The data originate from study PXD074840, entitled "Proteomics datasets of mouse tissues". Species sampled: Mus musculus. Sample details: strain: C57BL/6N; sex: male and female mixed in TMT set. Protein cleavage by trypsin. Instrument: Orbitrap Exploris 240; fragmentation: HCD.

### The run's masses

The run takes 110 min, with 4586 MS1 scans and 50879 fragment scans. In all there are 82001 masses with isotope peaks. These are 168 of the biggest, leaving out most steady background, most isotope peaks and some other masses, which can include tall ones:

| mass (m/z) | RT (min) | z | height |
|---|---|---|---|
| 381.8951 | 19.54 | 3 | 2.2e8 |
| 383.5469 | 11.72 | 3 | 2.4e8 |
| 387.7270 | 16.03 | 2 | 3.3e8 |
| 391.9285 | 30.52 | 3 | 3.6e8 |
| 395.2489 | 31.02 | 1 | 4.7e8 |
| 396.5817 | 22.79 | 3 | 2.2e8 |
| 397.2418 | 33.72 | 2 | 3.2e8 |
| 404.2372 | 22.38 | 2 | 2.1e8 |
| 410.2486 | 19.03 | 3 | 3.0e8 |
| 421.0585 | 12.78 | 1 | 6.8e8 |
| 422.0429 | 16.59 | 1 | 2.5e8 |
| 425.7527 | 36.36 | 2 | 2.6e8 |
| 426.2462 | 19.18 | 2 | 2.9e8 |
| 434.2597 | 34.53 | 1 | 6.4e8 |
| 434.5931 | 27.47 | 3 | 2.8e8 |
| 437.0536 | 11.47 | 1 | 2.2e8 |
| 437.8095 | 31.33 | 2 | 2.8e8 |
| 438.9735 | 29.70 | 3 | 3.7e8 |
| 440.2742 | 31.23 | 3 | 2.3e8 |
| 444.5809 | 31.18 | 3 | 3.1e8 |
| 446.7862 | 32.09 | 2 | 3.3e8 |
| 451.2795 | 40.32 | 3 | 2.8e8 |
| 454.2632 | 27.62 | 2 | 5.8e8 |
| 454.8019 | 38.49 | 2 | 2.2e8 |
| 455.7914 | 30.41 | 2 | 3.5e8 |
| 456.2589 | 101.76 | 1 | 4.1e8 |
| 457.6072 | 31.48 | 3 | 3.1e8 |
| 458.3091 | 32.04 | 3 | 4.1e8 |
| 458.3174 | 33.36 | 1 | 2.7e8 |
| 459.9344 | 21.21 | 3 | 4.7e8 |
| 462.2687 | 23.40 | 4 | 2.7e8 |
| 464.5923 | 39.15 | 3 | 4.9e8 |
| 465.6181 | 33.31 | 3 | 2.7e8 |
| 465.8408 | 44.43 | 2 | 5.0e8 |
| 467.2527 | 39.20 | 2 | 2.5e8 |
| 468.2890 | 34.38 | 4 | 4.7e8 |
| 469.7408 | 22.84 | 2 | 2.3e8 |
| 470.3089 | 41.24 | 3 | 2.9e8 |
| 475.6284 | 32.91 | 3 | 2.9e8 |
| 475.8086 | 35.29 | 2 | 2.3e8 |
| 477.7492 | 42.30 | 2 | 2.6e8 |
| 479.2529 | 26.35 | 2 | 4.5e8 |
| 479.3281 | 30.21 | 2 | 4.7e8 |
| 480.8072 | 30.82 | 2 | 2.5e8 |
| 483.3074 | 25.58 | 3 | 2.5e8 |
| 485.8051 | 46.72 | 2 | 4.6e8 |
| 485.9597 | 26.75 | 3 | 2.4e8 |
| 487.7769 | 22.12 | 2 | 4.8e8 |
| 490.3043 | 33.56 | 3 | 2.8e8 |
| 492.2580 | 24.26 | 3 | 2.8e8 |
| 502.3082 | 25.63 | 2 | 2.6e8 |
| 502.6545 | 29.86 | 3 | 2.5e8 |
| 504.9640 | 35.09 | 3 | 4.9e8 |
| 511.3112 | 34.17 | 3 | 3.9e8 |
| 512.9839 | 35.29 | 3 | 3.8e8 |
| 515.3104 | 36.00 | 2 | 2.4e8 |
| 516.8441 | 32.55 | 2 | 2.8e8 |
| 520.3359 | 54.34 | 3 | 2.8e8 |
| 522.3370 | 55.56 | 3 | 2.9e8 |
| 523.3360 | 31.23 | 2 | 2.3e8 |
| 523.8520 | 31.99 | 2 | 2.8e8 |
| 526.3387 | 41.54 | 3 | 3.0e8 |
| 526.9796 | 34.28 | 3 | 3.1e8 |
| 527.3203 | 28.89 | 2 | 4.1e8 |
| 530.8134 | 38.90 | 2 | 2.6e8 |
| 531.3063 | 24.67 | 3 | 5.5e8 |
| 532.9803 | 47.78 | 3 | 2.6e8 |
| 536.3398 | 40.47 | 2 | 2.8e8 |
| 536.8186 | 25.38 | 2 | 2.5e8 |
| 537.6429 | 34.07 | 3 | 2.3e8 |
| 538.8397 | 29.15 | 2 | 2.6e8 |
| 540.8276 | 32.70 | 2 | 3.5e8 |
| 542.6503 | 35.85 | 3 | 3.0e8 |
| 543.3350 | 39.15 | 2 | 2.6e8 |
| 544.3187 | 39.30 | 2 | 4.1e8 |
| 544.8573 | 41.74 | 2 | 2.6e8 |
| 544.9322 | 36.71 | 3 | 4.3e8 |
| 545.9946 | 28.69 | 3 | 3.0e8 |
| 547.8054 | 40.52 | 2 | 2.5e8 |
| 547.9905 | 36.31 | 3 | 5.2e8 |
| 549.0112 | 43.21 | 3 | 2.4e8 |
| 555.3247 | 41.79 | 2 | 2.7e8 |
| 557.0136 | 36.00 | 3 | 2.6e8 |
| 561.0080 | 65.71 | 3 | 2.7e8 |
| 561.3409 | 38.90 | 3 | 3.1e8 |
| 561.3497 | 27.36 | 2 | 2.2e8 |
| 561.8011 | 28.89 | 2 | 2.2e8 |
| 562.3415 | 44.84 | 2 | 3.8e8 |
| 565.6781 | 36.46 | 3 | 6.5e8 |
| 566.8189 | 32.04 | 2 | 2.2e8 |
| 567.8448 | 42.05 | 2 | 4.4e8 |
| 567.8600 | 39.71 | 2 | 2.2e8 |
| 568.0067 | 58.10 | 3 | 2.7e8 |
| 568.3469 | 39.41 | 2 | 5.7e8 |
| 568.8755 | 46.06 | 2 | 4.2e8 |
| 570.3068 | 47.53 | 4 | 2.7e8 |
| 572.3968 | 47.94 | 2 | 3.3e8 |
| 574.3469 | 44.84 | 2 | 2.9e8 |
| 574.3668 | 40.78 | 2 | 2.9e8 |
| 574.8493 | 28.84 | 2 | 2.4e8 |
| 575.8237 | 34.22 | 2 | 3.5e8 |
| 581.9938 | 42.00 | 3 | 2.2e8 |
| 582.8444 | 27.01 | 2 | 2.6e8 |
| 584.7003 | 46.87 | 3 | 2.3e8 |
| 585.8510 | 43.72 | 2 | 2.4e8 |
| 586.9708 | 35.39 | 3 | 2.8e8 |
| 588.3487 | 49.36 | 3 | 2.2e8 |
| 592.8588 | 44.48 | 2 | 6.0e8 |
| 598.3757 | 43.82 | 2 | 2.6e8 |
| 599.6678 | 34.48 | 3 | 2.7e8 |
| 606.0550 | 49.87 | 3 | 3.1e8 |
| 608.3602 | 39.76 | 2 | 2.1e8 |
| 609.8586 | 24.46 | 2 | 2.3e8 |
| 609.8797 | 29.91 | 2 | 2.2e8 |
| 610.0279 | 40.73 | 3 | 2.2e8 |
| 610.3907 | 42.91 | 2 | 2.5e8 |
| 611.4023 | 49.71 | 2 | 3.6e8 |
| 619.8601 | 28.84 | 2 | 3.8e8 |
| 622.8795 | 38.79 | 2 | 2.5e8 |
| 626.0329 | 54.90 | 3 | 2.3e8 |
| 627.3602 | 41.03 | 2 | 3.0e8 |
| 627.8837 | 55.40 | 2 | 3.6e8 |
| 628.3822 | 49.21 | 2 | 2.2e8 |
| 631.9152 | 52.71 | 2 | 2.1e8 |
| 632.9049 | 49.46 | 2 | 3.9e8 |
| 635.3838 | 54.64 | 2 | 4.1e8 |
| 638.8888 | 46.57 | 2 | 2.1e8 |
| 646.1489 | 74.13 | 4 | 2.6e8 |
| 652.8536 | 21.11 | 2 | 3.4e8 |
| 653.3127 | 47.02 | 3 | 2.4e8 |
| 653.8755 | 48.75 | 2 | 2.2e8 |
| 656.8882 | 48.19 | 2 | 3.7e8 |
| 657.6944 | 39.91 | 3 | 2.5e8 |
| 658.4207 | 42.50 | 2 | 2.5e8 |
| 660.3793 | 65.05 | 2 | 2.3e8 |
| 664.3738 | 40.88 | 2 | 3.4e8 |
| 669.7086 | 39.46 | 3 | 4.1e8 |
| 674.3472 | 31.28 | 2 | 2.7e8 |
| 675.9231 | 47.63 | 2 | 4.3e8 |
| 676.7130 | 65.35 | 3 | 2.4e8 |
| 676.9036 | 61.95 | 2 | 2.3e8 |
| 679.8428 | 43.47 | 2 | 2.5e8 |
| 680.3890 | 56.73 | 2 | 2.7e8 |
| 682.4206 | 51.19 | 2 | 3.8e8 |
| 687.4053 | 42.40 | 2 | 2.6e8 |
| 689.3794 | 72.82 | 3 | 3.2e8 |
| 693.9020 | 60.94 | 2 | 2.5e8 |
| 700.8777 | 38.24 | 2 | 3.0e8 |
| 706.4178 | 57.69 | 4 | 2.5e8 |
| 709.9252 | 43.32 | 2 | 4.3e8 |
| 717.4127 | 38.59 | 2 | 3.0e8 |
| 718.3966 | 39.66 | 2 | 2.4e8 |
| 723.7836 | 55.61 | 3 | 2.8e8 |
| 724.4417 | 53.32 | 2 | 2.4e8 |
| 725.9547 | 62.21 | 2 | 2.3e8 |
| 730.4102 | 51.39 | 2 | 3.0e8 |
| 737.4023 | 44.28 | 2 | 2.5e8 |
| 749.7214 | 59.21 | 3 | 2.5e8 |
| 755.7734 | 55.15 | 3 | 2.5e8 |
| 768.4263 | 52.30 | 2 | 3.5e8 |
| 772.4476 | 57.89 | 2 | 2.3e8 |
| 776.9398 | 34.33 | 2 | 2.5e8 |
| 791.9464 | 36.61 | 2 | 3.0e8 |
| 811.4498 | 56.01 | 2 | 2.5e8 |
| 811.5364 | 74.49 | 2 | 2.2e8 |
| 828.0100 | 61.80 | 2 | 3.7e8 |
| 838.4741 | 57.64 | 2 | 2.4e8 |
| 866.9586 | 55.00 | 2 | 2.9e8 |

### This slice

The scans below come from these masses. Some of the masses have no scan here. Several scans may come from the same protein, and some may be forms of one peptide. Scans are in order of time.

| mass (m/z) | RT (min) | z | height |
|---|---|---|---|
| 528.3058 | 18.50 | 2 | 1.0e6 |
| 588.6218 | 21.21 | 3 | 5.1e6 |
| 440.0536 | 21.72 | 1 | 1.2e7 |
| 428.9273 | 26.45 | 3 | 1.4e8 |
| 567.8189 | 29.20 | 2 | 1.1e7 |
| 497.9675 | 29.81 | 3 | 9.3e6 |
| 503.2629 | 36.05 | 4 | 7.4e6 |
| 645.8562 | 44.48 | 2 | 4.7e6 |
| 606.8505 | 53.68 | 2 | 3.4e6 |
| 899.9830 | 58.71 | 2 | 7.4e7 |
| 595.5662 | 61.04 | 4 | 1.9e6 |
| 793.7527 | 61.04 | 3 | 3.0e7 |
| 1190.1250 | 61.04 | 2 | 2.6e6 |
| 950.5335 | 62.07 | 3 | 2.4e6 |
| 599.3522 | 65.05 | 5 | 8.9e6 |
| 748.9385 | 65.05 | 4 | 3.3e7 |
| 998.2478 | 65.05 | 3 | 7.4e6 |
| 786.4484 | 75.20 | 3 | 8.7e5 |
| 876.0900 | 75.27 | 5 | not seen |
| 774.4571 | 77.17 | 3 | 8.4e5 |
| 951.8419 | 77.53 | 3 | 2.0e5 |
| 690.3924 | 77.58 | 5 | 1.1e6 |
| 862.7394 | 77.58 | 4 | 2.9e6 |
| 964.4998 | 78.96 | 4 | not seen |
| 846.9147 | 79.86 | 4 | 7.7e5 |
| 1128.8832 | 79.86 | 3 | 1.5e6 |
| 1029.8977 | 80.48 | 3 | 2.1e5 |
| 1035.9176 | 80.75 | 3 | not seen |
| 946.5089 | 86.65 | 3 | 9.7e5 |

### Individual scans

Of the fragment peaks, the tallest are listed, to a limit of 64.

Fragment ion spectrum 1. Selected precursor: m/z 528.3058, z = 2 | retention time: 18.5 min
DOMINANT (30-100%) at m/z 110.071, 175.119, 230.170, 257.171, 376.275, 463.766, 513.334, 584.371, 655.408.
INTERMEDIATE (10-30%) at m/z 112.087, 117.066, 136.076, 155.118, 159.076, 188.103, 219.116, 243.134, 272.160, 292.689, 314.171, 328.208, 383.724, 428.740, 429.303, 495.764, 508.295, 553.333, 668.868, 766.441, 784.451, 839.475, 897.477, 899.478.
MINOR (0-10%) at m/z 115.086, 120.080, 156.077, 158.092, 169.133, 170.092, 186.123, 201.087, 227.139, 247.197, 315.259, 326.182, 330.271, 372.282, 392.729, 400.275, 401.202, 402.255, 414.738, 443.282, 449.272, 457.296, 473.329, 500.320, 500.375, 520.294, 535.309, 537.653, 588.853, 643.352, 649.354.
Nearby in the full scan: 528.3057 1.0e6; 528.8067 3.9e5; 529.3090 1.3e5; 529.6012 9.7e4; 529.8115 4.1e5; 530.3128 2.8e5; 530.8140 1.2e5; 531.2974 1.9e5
Peak labels:
ion	m/z
imm(H)	110.071
b2	159.076
internal EA	201.087
whole tag	230.170
internal LE	243.134
b3	272.160
internal ALE	314.171
y4++	328.208
y1	376.275
y5-H2O++	383.724
y5++	392.729
b4	401.202
y6++	449.272
y2	513.334
y3	584.371
y4	655.408
y5-H2O	766.441
y5	784.451
Putative peptide: SALEAAHK[TMT6plex] (99%)

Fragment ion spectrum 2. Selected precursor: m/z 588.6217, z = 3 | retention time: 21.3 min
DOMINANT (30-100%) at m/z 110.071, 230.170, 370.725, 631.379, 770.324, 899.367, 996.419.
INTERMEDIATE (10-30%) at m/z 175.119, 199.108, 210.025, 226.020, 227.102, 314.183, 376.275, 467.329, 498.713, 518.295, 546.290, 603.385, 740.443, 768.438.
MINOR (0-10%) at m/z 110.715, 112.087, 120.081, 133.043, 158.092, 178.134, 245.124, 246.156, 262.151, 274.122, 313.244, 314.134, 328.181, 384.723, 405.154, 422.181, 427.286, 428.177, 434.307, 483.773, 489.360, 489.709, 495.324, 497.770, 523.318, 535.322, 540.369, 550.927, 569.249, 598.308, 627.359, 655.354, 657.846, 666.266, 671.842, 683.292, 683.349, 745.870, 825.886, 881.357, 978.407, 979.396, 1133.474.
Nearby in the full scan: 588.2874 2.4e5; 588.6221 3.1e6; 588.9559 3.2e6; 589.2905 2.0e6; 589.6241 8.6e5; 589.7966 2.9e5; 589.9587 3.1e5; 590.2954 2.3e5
Peak labels: no assignments
Putative peptide: no confident match

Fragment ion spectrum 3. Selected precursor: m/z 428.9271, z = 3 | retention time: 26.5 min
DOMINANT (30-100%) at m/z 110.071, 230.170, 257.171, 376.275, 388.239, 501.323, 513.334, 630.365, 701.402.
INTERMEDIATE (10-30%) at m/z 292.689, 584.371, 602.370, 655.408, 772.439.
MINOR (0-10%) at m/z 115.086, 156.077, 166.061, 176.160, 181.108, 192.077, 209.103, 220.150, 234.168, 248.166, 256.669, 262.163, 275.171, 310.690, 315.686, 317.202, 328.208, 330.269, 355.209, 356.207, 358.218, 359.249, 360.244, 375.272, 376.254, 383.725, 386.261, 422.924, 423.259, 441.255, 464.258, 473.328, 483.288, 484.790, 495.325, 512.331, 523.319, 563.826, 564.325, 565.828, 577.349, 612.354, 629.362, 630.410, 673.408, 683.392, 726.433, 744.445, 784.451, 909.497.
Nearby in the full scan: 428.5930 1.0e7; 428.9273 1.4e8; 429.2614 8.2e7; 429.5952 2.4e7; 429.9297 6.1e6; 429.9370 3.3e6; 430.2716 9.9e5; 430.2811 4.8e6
Relative to scan 1, this peptide measures about 229.16 Da heavier. Recurring here: that scan's y1, y2, y3, y4, y4++ and y5. Moved by the same mass: scan 1's b2 to 388.239, b3 to 501.323, b4 to 630.365.
Peak labels:
ion	m/z
imm(H)	110.071
internal AH-CO	181.108
internal AH	209.103
whole tag	230.170
y2++	257.171
y3++	292.689
b1	317.202
y4++	328.208
y1-NH3	359.249
a2	360.244
y1	376.275
y5-H2O++	383.725
b2	388.239
p-H2O+++	422.924
p-H2O+++ isotope	423.259
a3	473.328
y7++	484.790
y2-H2O	495.325
b3	501.323
y2	513.334
y3	584.371
a4	602.370
b4-H2O	612.354
b4	630.365
y4	655.408
a5	673.408
b5-H2O	683.392
b5	701.402
a6	744.445
b6	772.439
y5	784.451
b7	909.497
Putative peptide: [TMT6plex]-SALEAAHK[TMT6plex] (99%)

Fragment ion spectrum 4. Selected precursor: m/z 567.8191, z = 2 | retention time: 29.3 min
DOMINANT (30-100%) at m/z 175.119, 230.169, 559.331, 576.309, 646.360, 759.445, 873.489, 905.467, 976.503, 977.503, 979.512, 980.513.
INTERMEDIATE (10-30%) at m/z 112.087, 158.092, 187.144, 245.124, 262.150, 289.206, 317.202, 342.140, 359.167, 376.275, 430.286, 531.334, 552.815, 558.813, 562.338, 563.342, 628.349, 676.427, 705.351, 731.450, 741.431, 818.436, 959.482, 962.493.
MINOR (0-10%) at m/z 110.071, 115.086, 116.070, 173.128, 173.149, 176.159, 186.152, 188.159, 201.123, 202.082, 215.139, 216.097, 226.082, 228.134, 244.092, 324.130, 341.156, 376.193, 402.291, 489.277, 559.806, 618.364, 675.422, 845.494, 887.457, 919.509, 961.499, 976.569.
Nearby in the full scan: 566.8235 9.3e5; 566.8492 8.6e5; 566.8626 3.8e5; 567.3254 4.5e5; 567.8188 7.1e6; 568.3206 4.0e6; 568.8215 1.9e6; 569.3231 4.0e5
Peak labels:
ion	m/z
imm(R-NH3)	112.087
y1-NH3	158.092
internal SI-CO	173.128
y1	175.119
internal SI	201.123
internal NS	202.082
internal IN	228.134
whole tag	230.169
y2-NH3	245.124
y2	262.150
a1	289.206
b1	317.202
y3-NH3	359.167
y3	376.193
a2	402.291
b2	430.286
y4	489.277
a3	531.334
p-H2O++	558.813
b3	559.331
y5	576.309
a4	618.364
b4-H2O	628.349
b4	646.360
y6	705.351
a5	731.450
b5-H2O	741.431
b5	759.445
y7	818.436
a6	845.494
b6	873.489
Putative peptide: [TMT6plex]-SLESINSR (99%)

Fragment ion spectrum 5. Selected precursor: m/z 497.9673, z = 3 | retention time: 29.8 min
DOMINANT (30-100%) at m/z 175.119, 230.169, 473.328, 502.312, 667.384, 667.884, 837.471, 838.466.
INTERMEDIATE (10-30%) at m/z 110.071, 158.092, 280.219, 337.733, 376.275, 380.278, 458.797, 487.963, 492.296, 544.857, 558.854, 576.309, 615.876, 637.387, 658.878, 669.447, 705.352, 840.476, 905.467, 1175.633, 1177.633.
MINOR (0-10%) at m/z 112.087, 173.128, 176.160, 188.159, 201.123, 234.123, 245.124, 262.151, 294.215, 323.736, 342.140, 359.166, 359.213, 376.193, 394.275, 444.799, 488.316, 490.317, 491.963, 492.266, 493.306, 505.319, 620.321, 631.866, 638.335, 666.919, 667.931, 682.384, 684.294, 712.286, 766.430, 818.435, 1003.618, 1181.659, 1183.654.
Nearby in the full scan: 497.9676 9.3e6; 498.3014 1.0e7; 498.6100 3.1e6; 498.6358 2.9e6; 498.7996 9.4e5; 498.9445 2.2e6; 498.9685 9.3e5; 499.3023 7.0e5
Against scan 4, this peptide measures about 357.26 Da heavier. Recurring here: that scan's y1, y2, y3, y5, y6 and y7. Shifted by that mass: that scan's b4 to 1003.618 (b5 here).
Peak labels:
ion	m/z
imm(R-NH3)	112.087
y1-NH3	158.092
y1	175.119
whole tag	230.169
y2-NH3	245.124
y2	262.151
b1++	294.215
b2++	337.733
y3-NH3	359.166
y3	376.193
b3++	394.275
b4++	458.797
p-H2O+++	491.963
p-NH3+++	492.296
b5-H2O++	493.306
b5++	502.312
b6++	558.854
y5	576.309
b7++	615.876
y6	705.352
y7	818.435
y8	905.467
b5	1003.618
Putative peptide: [TMT6plex]-K[TMT6plex]SLESINSR (99%)

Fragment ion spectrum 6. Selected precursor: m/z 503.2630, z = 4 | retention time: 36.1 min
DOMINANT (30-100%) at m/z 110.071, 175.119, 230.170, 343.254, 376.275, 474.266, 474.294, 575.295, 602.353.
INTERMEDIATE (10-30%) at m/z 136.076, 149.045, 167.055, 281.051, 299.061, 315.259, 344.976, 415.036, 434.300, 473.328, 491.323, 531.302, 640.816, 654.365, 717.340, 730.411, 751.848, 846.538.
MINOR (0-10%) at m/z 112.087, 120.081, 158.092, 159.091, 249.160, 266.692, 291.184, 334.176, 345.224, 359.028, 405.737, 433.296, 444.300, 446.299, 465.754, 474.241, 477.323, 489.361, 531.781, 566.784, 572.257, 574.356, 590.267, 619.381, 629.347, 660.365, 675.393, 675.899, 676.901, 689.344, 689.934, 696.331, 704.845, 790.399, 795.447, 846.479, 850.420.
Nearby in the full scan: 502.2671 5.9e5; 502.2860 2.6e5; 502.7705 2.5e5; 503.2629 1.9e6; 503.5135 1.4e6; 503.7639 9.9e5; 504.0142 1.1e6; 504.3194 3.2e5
Peak labels:
ion	m/z
imm(H)	110.071
imm(R-NH3)	112.087
imm(Y)	136.076
whole tag	230.170
a1	315.259
b1	343.254
y1	376.275
y4++	405.737
a2	446.299
y5-NH3++	465.754
y5++	474.266
b2	474.294
y6++	531.781
y7-NH3++	566.784
internal DHRY	572.257
a3	574.356
y7++	575.295
b3	602.353
y8++	640.816
y3	654.365
y9-NH3++	696.331
y9++	704.845
b4	730.411
Putative peptide: [TMT6plex]-IMQQMSDHRYDK[TMT6plex] (99%)

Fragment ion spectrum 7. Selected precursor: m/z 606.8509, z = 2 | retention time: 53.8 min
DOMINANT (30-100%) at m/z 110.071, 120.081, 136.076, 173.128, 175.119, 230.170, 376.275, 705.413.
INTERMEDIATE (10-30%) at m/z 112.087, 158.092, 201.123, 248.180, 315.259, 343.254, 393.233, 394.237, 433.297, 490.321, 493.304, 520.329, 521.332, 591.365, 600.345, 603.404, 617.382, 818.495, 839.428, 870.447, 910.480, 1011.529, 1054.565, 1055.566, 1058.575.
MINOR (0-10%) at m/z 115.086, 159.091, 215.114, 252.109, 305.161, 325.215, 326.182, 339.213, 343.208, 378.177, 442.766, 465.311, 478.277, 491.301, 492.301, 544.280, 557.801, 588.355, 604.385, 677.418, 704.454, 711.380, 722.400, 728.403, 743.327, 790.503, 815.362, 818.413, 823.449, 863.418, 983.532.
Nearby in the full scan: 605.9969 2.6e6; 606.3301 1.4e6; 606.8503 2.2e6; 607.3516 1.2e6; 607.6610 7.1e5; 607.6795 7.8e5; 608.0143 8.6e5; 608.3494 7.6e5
Peak labels:
ion	m/z
imm(R-NH3)	112.087
imm(F)	120.081
imm(Y)	136.076
y1-NH3	158.092
y1	175.119
y2-NH3	215.114
whole tag	230.170
a1	315.259
b1	343.254
y3-NH3	378.177
b2	490.321
b3	591.365
a4	677.418
b4	705.413
a5	790.503
b5	818.495
y7	870.447
Putative peptide: [TMT6plex]-IFTNLYGR (99%)

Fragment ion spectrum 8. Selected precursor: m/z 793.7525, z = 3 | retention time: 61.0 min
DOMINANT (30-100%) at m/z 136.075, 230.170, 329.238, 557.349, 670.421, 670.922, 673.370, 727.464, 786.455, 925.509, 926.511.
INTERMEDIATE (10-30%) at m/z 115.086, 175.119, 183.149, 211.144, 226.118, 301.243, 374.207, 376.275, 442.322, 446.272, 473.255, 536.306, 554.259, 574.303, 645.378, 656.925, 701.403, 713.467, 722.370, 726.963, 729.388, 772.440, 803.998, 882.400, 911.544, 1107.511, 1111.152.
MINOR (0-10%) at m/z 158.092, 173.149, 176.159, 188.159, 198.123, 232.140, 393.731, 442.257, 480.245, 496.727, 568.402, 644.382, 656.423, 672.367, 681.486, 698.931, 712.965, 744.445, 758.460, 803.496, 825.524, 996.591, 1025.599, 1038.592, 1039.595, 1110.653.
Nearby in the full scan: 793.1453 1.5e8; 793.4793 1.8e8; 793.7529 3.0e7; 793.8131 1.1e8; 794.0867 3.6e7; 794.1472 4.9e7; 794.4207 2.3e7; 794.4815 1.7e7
Peak labels:
ion	m/z
imm(Y)	136.075
whole tag	230.170
internal PLY	374.207
y1	376.275
b3	473.255
y6-H2O++	496.727
y2	536.306
y7++	554.259
b4	574.303
a5	645.378
b5	673.370
y4	722.370
a6	758.460
b6	786.455
y5	882.400
b8	996.591
y7	1107.511
Putative peptide: [TMT6plex]-AGDTVIPLYIPQC[Carbamidomethyl]GEC[Carbamidomethyl]K[TMT6plex] (99%)
Another precursor seems to contribute: [TMT6plex]-VLDSGAPIK[TMT6plex]IPVGPETLGR, 3+, precursor 793.14. Ions: y1 175.119, y2 232.140, b2 442.322, y4 446.272, b3 557.349, b4 644.382, y6 672.367, b5 701.403, y7 729.388, b6 772.440, y9 925.509, y10 1038.592

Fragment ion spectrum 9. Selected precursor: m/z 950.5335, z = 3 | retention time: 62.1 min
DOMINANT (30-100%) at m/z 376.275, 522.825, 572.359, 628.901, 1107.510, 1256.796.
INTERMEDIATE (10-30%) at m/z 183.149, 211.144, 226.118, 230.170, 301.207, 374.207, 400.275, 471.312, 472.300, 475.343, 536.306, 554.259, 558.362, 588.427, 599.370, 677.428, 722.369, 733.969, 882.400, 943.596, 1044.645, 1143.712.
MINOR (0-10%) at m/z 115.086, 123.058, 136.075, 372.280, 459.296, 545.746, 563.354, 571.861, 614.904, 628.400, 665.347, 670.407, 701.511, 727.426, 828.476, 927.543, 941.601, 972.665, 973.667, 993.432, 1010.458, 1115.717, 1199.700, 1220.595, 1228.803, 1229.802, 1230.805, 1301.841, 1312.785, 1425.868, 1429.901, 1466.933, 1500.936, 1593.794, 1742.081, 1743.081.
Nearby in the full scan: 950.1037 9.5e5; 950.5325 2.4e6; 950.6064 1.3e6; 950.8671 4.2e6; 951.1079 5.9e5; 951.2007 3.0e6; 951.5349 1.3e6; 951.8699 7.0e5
Compared with scan 8, the neutral mass is about 470.34 Da heavier. The peaks in common include that scan's y1, y2, y4, y5, y7 and y7++. Moved by the same mass: that scan's b3 to 943.596 (b5 here), b4 to 1044.645 (b6 here), b5 to 1143.712 (b7 here), b6 to 1256.796 (b8 here), b8 to 1466.933 (b10 here).
Peak labels:
ion	m/z
imm(Y)	136.075
internal IP-CO	183.149
internal IP	211.144
internal PQ	226.118
whole tag	230.170
internal PLY	374.207
y1	376.275
b5++	472.300
b6++	522.825
y2	536.306
y7-NH3++	545.746
y7++	554.259
b7-H2O++	563.354
b7++	572.359
b8++	628.901
y3	665.347
b9++	677.428
y4	722.369
b10++	733.969
y5	882.400
b5	943.596
y6-NH3	993.432
y6	1010.458
b6	1044.645
y7	1107.510
a7	1115.717
b7	1143.712
y8	1220.595
a8	1228.803
b8	1256.796
b10	1466.933
y11	1593.794
b12	1743.081
Putative peptide: [TMT6plex]-LK[TMT6plex]AGDTVIPLYIPQC[Carbamidomethyl]GEC[Carbamidomethyl]K[TMT6plex] (99%)
Another precursor seems to contribute: [TMT6plex]-AVAQAGTVGTLLIVK[TMT6plex], 2+, precursor 950.10. Ions: b2 400.275, b3 471.312, y2 475.343, y3 588.427, b4 599.370, b5 670.407, y4 701.511, b6 727.426, b7 828.476, b8 927.543, y7 972.665, y10 1229.802

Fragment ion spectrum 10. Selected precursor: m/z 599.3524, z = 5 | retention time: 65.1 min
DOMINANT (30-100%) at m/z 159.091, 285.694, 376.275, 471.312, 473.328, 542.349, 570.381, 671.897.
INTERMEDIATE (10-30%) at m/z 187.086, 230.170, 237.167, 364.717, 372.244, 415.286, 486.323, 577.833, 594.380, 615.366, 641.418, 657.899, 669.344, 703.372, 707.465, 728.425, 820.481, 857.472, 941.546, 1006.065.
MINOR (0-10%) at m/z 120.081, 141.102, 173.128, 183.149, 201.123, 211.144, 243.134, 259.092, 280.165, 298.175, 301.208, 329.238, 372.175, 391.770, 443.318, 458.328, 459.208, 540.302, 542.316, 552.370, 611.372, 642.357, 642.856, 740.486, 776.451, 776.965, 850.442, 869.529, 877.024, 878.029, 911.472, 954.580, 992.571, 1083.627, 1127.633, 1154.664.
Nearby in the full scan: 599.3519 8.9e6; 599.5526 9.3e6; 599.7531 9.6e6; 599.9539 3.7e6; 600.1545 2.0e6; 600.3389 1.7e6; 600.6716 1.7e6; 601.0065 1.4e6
Peak labels:
ion	m/z
imm(W)	159.091
internal LS-CO	173.128
internal PL-CO	183.149
internal LS	201.123
internal PL	211.144
whole tag	230.170
y2++	237.167
internal IE	243.134
internal EE	259.092
internal PLS-H2O	280.165
y3++	285.694
internal PLS	298.175
b1	301.208
internal IEE	372.175
b2	372.244
y1	376.275
internal GK[TMT6plex]	415.286
a3	443.318
internal SIEE	459.208
b3	471.312
y2	473.328
internal AGK[TMT6plex]	486.323
internal PLSIE	540.302
b4	542.349
y3-H2O	552.370
y3	570.381
internal EAGK[TMT6plex]	615.366
y4	641.418
internal PLSIEE	669.344
b9++	671.897
b5	728.425
y5	740.486
b11++	776.965
b12++	820.481
b6	857.472
y6	869.529
b13++	877.024
b14++	941.546
b15++	1006.065
Putative peptide: [TMT6plex]-AAVAWEAGK[TMT6plex]PLSIEEIEVAPPK[TMT6plex] (99%)

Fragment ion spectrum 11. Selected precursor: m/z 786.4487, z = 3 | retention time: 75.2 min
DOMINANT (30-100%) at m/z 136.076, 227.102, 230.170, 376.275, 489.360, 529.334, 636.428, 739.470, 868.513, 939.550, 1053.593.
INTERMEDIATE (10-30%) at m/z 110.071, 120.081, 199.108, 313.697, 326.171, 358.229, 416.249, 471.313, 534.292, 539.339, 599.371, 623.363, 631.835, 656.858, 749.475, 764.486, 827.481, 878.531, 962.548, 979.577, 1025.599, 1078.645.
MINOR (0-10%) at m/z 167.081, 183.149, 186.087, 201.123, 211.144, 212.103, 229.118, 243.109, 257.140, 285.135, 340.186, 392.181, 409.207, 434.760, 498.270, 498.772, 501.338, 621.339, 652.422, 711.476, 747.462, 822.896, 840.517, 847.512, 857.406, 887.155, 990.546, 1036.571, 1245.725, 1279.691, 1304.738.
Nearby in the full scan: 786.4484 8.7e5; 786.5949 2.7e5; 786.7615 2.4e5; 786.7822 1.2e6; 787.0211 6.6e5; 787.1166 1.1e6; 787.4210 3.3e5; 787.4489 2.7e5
Peak labels:
ion	m/z
imm(F)	120.081
internal LP-CO	183.149
internal AN	186.087
internal PE-CO	199.108
internal VT	201.123
internal LP	211.144
internal NP	212.103
internal PE	227.102
internal EV	229.118
whole tag	230.170
internal NQ	243.109
internal PEV	326.171
internal PLE	340.186
y1	376.275
b1	416.249
y2	489.360
a2	501.338
b2	529.334
y3	636.428
a4	711.476
b4	739.470
y4-NH3	747.462
y4	764.486
a5	840.517
b5	868.513
y5	878.531
b6	939.550
y6-NH3	962.548
y6	979.577
a7	1025.599
b7-NH3	1036.571
b7	1053.593
y7	1078.645
b9	1279.691
y9	1304.738
Putative peptide: [TMT6plex]-WLPLEANPEVTNQFLK[TMT6plex] (99%)

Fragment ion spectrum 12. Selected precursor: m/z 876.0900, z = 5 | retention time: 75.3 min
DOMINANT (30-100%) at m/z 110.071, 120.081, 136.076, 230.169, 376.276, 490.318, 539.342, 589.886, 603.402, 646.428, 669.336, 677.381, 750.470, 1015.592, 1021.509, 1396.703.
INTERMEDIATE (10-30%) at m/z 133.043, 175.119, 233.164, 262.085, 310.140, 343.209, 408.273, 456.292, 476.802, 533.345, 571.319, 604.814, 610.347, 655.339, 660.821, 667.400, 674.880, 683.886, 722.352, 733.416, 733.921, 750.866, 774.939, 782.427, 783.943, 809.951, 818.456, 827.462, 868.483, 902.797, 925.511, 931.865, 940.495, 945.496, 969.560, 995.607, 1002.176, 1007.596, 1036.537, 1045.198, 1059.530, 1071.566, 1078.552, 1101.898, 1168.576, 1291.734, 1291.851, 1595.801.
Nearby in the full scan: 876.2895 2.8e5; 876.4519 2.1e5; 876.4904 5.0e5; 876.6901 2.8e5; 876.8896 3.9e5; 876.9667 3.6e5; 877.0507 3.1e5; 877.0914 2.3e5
Peak labels:
ion	m/z
imm(H)	110.071
imm(F)	120.081
imm(C(cam))	133.043
whole tag	230.169
y1	376.276
b3++	408.273
b4++	476.802
y2	490.318
b5++	533.345
b6++	589.886
y3	603.402
internal K[TMT6plex]DH	610.347
b7++	646.428
y4	750.470
b19+++	931.865
b20+++	969.560
b7	1291.851
Putative peptide: [TMT6plex]-LK[TMT6plex]DHLLIPVSNSEMEK[TMT6plex]VDGLLTC[Carbamidomethyl]C[Carbamidomethyl]SVFINK[TMT6plex] (90%)

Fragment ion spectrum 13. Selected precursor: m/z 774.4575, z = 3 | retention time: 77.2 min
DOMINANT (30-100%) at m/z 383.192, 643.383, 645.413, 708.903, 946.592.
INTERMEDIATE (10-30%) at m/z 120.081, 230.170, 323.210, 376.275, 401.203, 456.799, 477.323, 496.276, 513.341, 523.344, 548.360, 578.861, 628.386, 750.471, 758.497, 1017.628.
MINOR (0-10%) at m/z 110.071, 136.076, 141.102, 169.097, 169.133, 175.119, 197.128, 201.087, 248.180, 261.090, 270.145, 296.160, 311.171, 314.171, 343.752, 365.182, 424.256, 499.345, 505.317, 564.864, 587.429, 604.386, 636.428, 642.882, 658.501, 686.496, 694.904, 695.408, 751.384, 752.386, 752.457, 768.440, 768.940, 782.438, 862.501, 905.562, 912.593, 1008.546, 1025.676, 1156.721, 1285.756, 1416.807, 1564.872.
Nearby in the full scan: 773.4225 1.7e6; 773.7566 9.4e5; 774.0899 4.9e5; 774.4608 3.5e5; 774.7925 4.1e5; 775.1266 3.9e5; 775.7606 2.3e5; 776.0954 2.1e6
Peak labels:
ion	m/z
imm(F)	120.081
internal PA-CO	141.102
internal PA	169.097
internal VP-CO	169.133
internal VP	197.128
whole tag	230.170
internal ME	261.090
internal PAT	270.145
y4++	323.210
b2++	343.752
y1	376.275
b4++	456.799
y2	477.323
b5++	513.341
y3	548.360
b6++	578.861
b1	587.429
y4-NH3	628.386
b7++	643.383
y4	645.413
a2	658.501
b2	686.496
b8++	708.903
y5	758.497
b9++	782.438
y6	905.562
b4	912.593
b5	1025.676
b6	1156.721
b7	1285.756
b8	1416.807
Putative peptide: [TMT6plex]-K[TMT6plex]VPELMEMFLPATK[TMT6plex] (99%)

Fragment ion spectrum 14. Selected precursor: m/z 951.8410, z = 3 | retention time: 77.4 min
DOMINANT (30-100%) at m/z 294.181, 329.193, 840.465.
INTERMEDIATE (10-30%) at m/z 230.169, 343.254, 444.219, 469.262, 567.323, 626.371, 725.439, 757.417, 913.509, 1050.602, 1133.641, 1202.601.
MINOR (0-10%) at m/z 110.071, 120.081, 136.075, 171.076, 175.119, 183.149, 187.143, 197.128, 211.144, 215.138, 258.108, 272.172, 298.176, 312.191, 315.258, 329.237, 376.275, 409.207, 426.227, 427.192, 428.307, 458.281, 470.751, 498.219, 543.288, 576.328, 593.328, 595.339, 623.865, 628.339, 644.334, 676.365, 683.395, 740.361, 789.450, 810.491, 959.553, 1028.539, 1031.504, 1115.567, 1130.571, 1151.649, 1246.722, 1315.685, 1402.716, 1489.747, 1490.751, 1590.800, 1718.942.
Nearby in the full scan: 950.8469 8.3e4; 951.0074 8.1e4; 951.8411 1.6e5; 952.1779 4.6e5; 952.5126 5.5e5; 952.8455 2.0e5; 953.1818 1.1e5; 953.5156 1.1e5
Peak labels:
ion	m/z
imm(F)	120.081
whole tag	230.169
b1	329.237
y1	376.275
b2	458.281
y3	593.328
y4-CH4SO	676.365
y4	740.361
y5-CH4SO	789.450
y7-CH4SO	959.553
b8	1031.504
b9	1130.571
Putative peptide: [TMT6plex]-VEPGSTC[Carbamidomethyl]AVFGLGGVGLAVIM[Oxidation]GC[Carbamidomethyl]K[TMT6plex] (90%)
Another precursor seems to contribute: [TMT6plex]-IPADVDPLTITSSLSSDGVLTVNGPR, 3+, precursor 951.85. Ions: y1 175.119, y2 272.172, y3 329.193, b4 626.371, b5 725.439, b6 840.465, b8 1050.602, b9 1151.649

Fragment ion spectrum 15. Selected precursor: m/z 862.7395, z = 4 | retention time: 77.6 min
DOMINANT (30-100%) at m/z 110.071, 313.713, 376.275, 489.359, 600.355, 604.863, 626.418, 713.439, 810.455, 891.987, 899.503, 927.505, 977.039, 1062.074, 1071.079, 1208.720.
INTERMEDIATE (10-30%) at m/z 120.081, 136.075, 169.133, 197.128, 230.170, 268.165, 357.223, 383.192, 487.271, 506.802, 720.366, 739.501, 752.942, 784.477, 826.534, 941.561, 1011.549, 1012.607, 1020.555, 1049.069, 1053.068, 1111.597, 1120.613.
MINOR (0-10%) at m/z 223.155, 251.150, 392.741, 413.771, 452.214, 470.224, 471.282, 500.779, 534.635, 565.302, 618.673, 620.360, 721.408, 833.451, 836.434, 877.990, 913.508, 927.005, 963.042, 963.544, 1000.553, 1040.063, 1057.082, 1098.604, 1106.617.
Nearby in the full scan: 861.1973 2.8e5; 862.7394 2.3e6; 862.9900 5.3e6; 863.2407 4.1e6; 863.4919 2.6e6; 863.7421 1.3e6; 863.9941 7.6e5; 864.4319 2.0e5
Peak labels:
ion	m/z
imm(H)	110.071
imm(F)	120.081
imm(Y)	136.075
internal VP-CO	169.133
internal VP	197.128
internal LH-CO	223.155
whole tag	230.170
internal LH	251.150
internal PVA	268.165
y3++	313.713
y1	376.275
internal PVAD	383.192
y5++	413.771
internal PVADS	470.224
y6++	471.282
b3	487.271
y2	489.359
y7++	506.802
b4	600.355
y9++	604.863
internal FK[TMT6plex]D	620.360
y3	626.418
b5	713.439
internal DTFK[TMT6plex]	721.408
y4	739.501
b10++	752.942
b6	784.477
b11++	810.455
y5	826.534
b12++	891.987
b7	899.503
b13++	927.505
y6	941.561
b14++	977.039
b8	1000.553
b15-H2O++	1011.549
y7	1012.607
b15++	1020.555
b16-H2O++	1062.074
b16++	1071.079
b17++	1120.613
y9	1208.720
Putative peptide: [TMT6plex]-GAEILADTFK[TMT6plex]DYAVSTVPVADSLHLK[TMT6plex] (99%)

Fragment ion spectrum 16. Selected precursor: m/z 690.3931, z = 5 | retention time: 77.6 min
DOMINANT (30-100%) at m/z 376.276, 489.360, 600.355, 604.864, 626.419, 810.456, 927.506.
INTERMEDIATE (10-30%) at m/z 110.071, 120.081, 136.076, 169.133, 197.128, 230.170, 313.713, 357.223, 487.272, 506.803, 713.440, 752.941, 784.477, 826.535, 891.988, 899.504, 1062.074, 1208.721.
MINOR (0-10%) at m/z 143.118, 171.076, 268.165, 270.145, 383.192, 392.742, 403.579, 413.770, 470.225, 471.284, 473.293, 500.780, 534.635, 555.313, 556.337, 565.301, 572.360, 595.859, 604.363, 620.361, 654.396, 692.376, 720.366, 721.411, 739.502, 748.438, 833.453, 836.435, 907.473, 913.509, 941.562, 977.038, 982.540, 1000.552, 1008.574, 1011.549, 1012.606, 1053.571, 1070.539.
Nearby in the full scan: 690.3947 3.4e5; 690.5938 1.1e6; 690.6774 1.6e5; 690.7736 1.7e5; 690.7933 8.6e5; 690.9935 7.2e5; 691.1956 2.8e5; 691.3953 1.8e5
Same neutral mass as scan 15, at another charge and at about the same time. Recurring here: that scan's y5, y5++, y6, y6++, y7, y7++, y9 and y9++.
Peak labels:
ion	m/z
imm(H)	110.071
imm(F)	120.081
imm(Y)	136.076
internal VP-CO	169.133
internal VP	197.128
whole tag	230.170
internal PVA	268.165
y3++	313.713
y1	376.276
internal PVAD	383.192
y9+++	403.579
y5++	413.770
internal PVADS	470.225
y6++	471.284
internal K[TMT6plex]D	473.293
b3	487.272
y2	489.360
y7++	506.803
y8++	556.337
a4	572.360
y9-H2O++	595.859
b4	600.355
y9++	604.864
internal FK[TMT6plex]D	620.361
y3	626.419
y10++	654.396
b5	713.440
internal DTFK[TMT6plex]	721.411
y4	739.502
y12++	748.438
b10++	752.941
b6	784.477
b11++	810.456
y5	826.535
b12++	891.988
b7	899.504
b13++	927.506
y6	941.562
b14++	977.038
b8-H2O	982.540
b8	1000.552
b15-H2O++	1011.549
y7	1012.606
b16-H2O++	1062.074
y9	1208.721
Putative peptide: [TMT6plex]-GAEILADTFK[TMT6plex]DYAVSTVPVADSLHLK[TMT6plex] (99%)

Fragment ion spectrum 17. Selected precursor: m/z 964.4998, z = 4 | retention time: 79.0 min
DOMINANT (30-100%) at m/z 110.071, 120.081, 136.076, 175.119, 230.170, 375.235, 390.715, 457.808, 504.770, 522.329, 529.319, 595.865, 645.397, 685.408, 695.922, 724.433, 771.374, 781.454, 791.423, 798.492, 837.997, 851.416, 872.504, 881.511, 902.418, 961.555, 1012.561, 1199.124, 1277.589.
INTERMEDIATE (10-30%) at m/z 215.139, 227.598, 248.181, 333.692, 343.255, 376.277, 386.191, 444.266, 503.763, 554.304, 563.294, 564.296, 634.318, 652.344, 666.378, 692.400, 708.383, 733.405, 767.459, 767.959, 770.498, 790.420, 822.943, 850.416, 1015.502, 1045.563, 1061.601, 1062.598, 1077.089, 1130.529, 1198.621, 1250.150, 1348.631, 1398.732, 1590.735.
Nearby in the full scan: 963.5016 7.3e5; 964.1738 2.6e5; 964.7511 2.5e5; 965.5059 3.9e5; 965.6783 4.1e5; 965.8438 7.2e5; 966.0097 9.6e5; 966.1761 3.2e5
Peak labels:
ion	m/z
imm(H)	110.071
imm(F)	120.081
y1	175.119
whole tag	230.170
b1	343.255
y3	375.235
y7++	386.191
b4++	457.808
b5++	522.329
b6++	595.865
y6	634.318
b7++	645.397
b8++	695.922
b9++	724.433
y7	771.374
b10++	781.454
b11++	837.997
b12-H2O++	872.504
b12++	881.511
y8	902.418
b14++	1012.561
y9	1015.502
y10	1130.529
y11	1277.589
y12	1348.631
y14	1590.735
Putative peptide: [TMT6plex]-IK[TMT6plex]VDEFVTGNLSFDQINQAFDLMHSGDSIR (99%)

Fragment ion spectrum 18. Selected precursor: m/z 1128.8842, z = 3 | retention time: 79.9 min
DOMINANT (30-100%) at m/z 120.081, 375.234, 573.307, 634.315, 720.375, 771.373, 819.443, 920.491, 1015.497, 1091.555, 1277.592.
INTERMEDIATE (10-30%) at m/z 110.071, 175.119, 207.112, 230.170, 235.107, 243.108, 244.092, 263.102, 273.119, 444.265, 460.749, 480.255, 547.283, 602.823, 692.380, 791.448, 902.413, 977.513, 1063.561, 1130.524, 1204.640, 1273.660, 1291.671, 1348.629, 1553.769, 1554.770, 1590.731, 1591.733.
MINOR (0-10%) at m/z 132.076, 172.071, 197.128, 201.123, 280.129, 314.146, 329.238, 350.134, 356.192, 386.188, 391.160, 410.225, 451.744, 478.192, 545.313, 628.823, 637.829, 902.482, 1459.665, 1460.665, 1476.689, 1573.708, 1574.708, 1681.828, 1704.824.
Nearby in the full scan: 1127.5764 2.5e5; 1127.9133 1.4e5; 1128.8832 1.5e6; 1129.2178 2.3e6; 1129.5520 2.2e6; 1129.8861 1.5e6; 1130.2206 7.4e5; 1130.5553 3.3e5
Compared with scan 17, the neutral mass is about 470.34 Da lighter. Shared peaks include scan 17's y7, y7++, y8, y9, y10, y11, y12 and y14.
Peak labels:
ion	m/z
imm(H)	110.071
imm(F)	120.081
internal GN	172.071
y1	175.119
internal VT	201.123
internal SF-CO	207.112
whole tag	230.170
internal SF	235.107
internal NQ	243.108
internal DQ	244.092
internal FD	263.102
internal TGN	273.119
internal NQA	314.146
b1	329.238
internal SFD	350.134
internal QIN	356.192
y3	375.234
y7++	386.188
internal FDQ	391.160
b2	444.265
internal SFDQ	478.192
a3	545.313
y5	547.283
b3	573.307
y6	634.315
a4	692.380
b4	720.375
y7	771.373
a5	791.448
b5	819.443
y8	902.413
b6-H2O	902.482
b6	920.491
b7	977.513
y9	1015.497
a8	1063.561
b8	1091.555
y10	1130.524
b9	1204.640
b10-H2O	1273.660
y11	1277.592
b10	1291.671
y12	1348.629
y13-NH3	1459.665
y13-NH3 isotope	1460.665
y13	1476.689
b12	1553.769
b12 isotope	1554.770
y14-NH3	1573.708
y14-NH3 isotope	1574.708
y14	1590.731
y14 isotope	1591.733
b13	1681.828
Putative peptide: [TMT6plex]-VDEFVTGNLSFDQINQAFDLMHSGDSIR (99%)

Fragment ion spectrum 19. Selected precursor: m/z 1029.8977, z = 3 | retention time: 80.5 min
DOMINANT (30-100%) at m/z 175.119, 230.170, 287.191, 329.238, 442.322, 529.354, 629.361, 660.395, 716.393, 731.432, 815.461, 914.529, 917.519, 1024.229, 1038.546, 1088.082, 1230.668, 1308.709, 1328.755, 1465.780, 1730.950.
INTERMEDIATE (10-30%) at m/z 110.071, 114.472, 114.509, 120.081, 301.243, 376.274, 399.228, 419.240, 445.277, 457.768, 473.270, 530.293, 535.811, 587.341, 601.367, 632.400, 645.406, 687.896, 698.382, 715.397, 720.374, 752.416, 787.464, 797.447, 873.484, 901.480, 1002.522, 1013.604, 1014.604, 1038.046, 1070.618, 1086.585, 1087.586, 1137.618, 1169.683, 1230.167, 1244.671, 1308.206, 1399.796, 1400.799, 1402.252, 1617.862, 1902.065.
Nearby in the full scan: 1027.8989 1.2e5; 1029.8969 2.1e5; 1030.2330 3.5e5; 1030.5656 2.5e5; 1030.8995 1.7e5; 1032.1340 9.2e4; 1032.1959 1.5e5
Peak labels:
ion	m/z
imm(F)	120.081
y1	175.119
whole tag	230.170
b1	287.191
a2	445.277
b2	473.270
b3	530.293
a4	601.367
b4	629.361
y12++	687.896
b5-H2O	698.382
b5	716.393
y13++	752.416
a6	787.464
b6-H2O	797.447
b6	815.461
b7	914.529
y8	917.519
b8	1013.604
b8 isotope	1014.604
p-NH3+++	1024.229
y20++	1038.046
y20++ isotope	1038.546
b9	1070.618
y21++	1087.586
y21++ isotope	1088.082
b10	1169.683
y24++	1230.167
y24++ isotope	1230.668
y11-NH3	1244.671
y26++	1308.206
y26++ isotope	1308.709
Putative peptide: [TMT6plex]-GWGVSVVVGVAASGEEISTRPFQLVTGR (99%)

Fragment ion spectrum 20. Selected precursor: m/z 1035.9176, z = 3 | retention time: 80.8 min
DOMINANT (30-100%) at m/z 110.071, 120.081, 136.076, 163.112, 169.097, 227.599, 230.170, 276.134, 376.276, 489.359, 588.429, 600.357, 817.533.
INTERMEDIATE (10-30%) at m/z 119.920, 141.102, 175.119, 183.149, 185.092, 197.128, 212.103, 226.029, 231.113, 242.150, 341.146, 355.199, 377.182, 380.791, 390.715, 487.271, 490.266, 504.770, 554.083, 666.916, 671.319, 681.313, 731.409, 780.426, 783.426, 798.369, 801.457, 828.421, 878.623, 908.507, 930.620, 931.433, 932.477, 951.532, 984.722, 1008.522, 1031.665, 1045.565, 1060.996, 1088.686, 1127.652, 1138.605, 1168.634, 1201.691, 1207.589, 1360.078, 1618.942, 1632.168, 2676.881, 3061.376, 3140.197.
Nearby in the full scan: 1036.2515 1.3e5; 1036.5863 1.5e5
Peak labels:
ion	m/z
imm(F)	120.081
whole tag	230.170
b2-H2O	231.113
y1	376.276
b3	377.182
y2	489.359
b4	490.266
y3	588.429
b6	731.409
y13-NH3++	801.457
y5	817.533
y6	930.620
y7	1031.665
y8	1088.686
y13	1618.942
Putative peptide: TFQLQLLSPSSSVVPAFNTGTITQVIK[TMT6plex] (90%)

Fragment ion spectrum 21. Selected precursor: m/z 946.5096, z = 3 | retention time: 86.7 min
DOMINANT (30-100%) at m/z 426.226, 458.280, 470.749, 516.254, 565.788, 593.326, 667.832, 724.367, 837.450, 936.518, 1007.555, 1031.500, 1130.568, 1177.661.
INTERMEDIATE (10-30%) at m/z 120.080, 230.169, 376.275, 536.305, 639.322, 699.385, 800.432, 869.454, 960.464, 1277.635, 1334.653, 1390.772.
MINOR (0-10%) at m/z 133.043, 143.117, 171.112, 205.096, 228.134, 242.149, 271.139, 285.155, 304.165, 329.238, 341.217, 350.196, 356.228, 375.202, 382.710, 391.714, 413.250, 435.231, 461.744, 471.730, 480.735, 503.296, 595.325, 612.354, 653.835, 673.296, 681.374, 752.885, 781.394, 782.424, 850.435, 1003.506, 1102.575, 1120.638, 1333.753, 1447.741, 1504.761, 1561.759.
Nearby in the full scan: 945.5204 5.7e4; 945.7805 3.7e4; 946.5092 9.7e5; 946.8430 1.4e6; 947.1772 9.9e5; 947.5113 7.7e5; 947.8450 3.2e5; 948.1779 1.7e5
Against scan 14, the neutral mass is about 15.99 Da lighter. The peaks in common include that scan's b1, b2, b8, b9, y1 and y3. Shifted by that mass: scan 14's y4 to 724.367.
Peak labels:
ion	m/z
imm(F)	120.080
imm(C(cam))	133.043
internal AV-CO	143.117
internal AV	171.112
internal FG	205.096
internal GLG	228.134
whole tag	230.169
internal GLA	242.149
internal GGVG	271.139
internal GLGG	285.155
internal VFG	304.165
b1	329.238
internal VGLA	341.217
internal AVFG	375.202
y1	376.275
b2	458.280
y2	536.305
y3	593.326
b4	612.354
b5-H2O	681.374
b5	699.385
y4	724.367
b6-H2O	782.424
b6	800.432
y5	837.450
y6	936.518
b7	960.464
a8	1003.506
y7	1007.555
b8	1031.500
a9	1102.575
y8	1120.638
b9	1130.568
y9	1177.661
b10	1277.635
y11	1333.753
b11	1334.653
y12	1390.772
b12	1447.741
b13	1504.761
Putative peptide: [TMT6plex]-VEPGSTC[Carbamidomethyl]AVFGLGGVGLAVIMGC[Carbamidomethyl]K[TMT6plex] (99%)

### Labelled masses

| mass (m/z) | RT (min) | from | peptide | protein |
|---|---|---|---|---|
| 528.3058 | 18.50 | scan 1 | SALEAAHK[TMT6plex] | Adh5 |
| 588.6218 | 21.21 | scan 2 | unknown | - |
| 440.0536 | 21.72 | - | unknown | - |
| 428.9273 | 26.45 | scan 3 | [TMT6plex]-SALEAAHK[TMT6plex] | Adh5 |
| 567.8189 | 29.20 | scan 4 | [TMT6plex]-SLESINSR | Rpl30 |
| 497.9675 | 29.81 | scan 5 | [TMT6plex]-K[TMT6plex]SLESINSR | Rpl30 |
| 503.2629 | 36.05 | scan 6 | [TMT6plex]-IMQQMSDHRYDK[TMT6plex] | Ddah1 |
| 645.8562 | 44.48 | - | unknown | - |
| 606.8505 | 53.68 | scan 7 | [TMT6plex]-IFTNLYGR | Ndufv1 |
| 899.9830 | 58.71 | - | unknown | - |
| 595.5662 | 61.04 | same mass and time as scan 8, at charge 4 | [TMT6plex]-AGDTVIPLYIPQC[Carbamidomethyl]GEC[Carbamidomethyl]K[TMT6plex] | Adh5 |
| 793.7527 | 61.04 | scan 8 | [TMT6plex]-AGDTVIPLYIPQC[Carbamidomethyl]GEC[Carbamidomethyl]K[TMT6plex] | Adh5 |
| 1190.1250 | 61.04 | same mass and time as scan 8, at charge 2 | [TMT6plex]-AGDTVIPLYIPQC[Carbamidomethyl]GEC[Carbamidomethyl]K[TMT6plex] | Adh5 |
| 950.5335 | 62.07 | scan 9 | [TMT6plex]-LK[TMT6plex]AGDTVIPLYIPQC[Carbamidomethyl]GEC[Carbamidomethyl]K[TMT6plex] | Adh5 |
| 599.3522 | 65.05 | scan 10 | [TMT6plex]-AAVAWEAGK[TMT6plex]PLSIEEIEVAPPK[TMT6plex] | Adh5 |
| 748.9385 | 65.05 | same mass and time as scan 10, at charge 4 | [TMT6plex]-AAVAWEAGK[TMT6plex]PLSIEEIEVAPPK[TMT6plex] | Adh5 |
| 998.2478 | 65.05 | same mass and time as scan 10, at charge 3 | [TMT6plex]-AAVAWEAGK[TMT6plex]PLSIEEIEVAPPK[TMT6plex] | Adh5 |
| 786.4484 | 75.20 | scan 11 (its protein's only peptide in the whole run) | [TMT6plex]-WLPLEANPEVTNQFLK[TMT6plex] | Uchl3 (or a close relative) (rests on one peptide) |
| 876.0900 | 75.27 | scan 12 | [TMT6plex]-LK[TMT6plex]DHLLIPVSNSEMEK[TMT6plex]VDGLLTC[Carbamidomethyl]C[Carbamidomethyl]SVFINK[TMT6plex] | Ddah1 |
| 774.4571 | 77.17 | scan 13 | [TMT6plex]-K[TMT6plex]VPELMEMFLPATK[TMT6plex] | Ap1g1 |
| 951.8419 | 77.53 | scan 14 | [TMT6plex]-VEPGSTC[Carbamidomethyl]AVFGLGGVGLAVIM[Oxidation]GC[Carbamidomethyl]K[TMT6plex] | Adh5 |
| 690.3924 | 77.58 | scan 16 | [TMT6plex]-GAEILADTFK[TMT6plex]DYAVSTVPVADSLHLK[TMT6plex] | Ddah1 |
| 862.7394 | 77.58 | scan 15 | [TMT6plex]-GAEILADTFK[TMT6plex]DYAVSTVPVADSLHLK[TMT6plex] | Ddah1 |
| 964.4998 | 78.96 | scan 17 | [TMT6plex]-IK[TMT6plex]VDEFVTGNLSFDQINQAFDLMHSGDSIR | Adh5 |
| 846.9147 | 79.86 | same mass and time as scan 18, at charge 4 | [TMT6plex]-VDEFVTGNLSFDQINQAFDLMHSGDSIR | Adh5 |
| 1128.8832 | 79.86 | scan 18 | [TMT6plex]-VDEFVTGNLSFDQINQAFDLMHSGDSIR | Adh5 |
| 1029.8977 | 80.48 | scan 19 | [TMT6plex]-GWGVSVVVGVAASGEEISTRPFQLVTGR | Adh5 |
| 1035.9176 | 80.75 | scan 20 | TFQLQLLSPSSSVVPAFNTGTITQVIK[TMT6plex] | Ap1g1 |
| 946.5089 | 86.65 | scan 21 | [TMT6plex]-VEPGSTC[Carbamidomethyl]AVFGLGGVGLAVIMGC[Carbamidomethyl]K[TMT6plex] | Adh5 |

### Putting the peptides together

- Scans 1, 3, 8, 9, 10, 14, 17, 18, 19 and 21: 8 peptides of Alcohol dehydrogenase class-3 (Adh5, P28474). These scans cover residues 10-31, 83-101, 189-212, 277-312 and 340-369 of its 374 residues.
- Scans 4 and 5: 2 peptides of Large ribosomal subunit protein eL30 (Rpl30, P62889). These scans cover residues 9-17 of its 115 residues.
- Scans 6, 12, 15 and 16: 3 peptides of N(G),N(G)-dimethylarginine dimethylaminohydrolase 1 (Ddah1, Q9CWS0). These scans cover residues 150-175, 200-211 and 252-281 of its 285 residues.
- Scans 13 and 20: 2 peptides of AP-1 complex subunit gamma-1 (Ap1g1, P22892). These scans cover residues 167-180 and 757-783 of its 822 residues.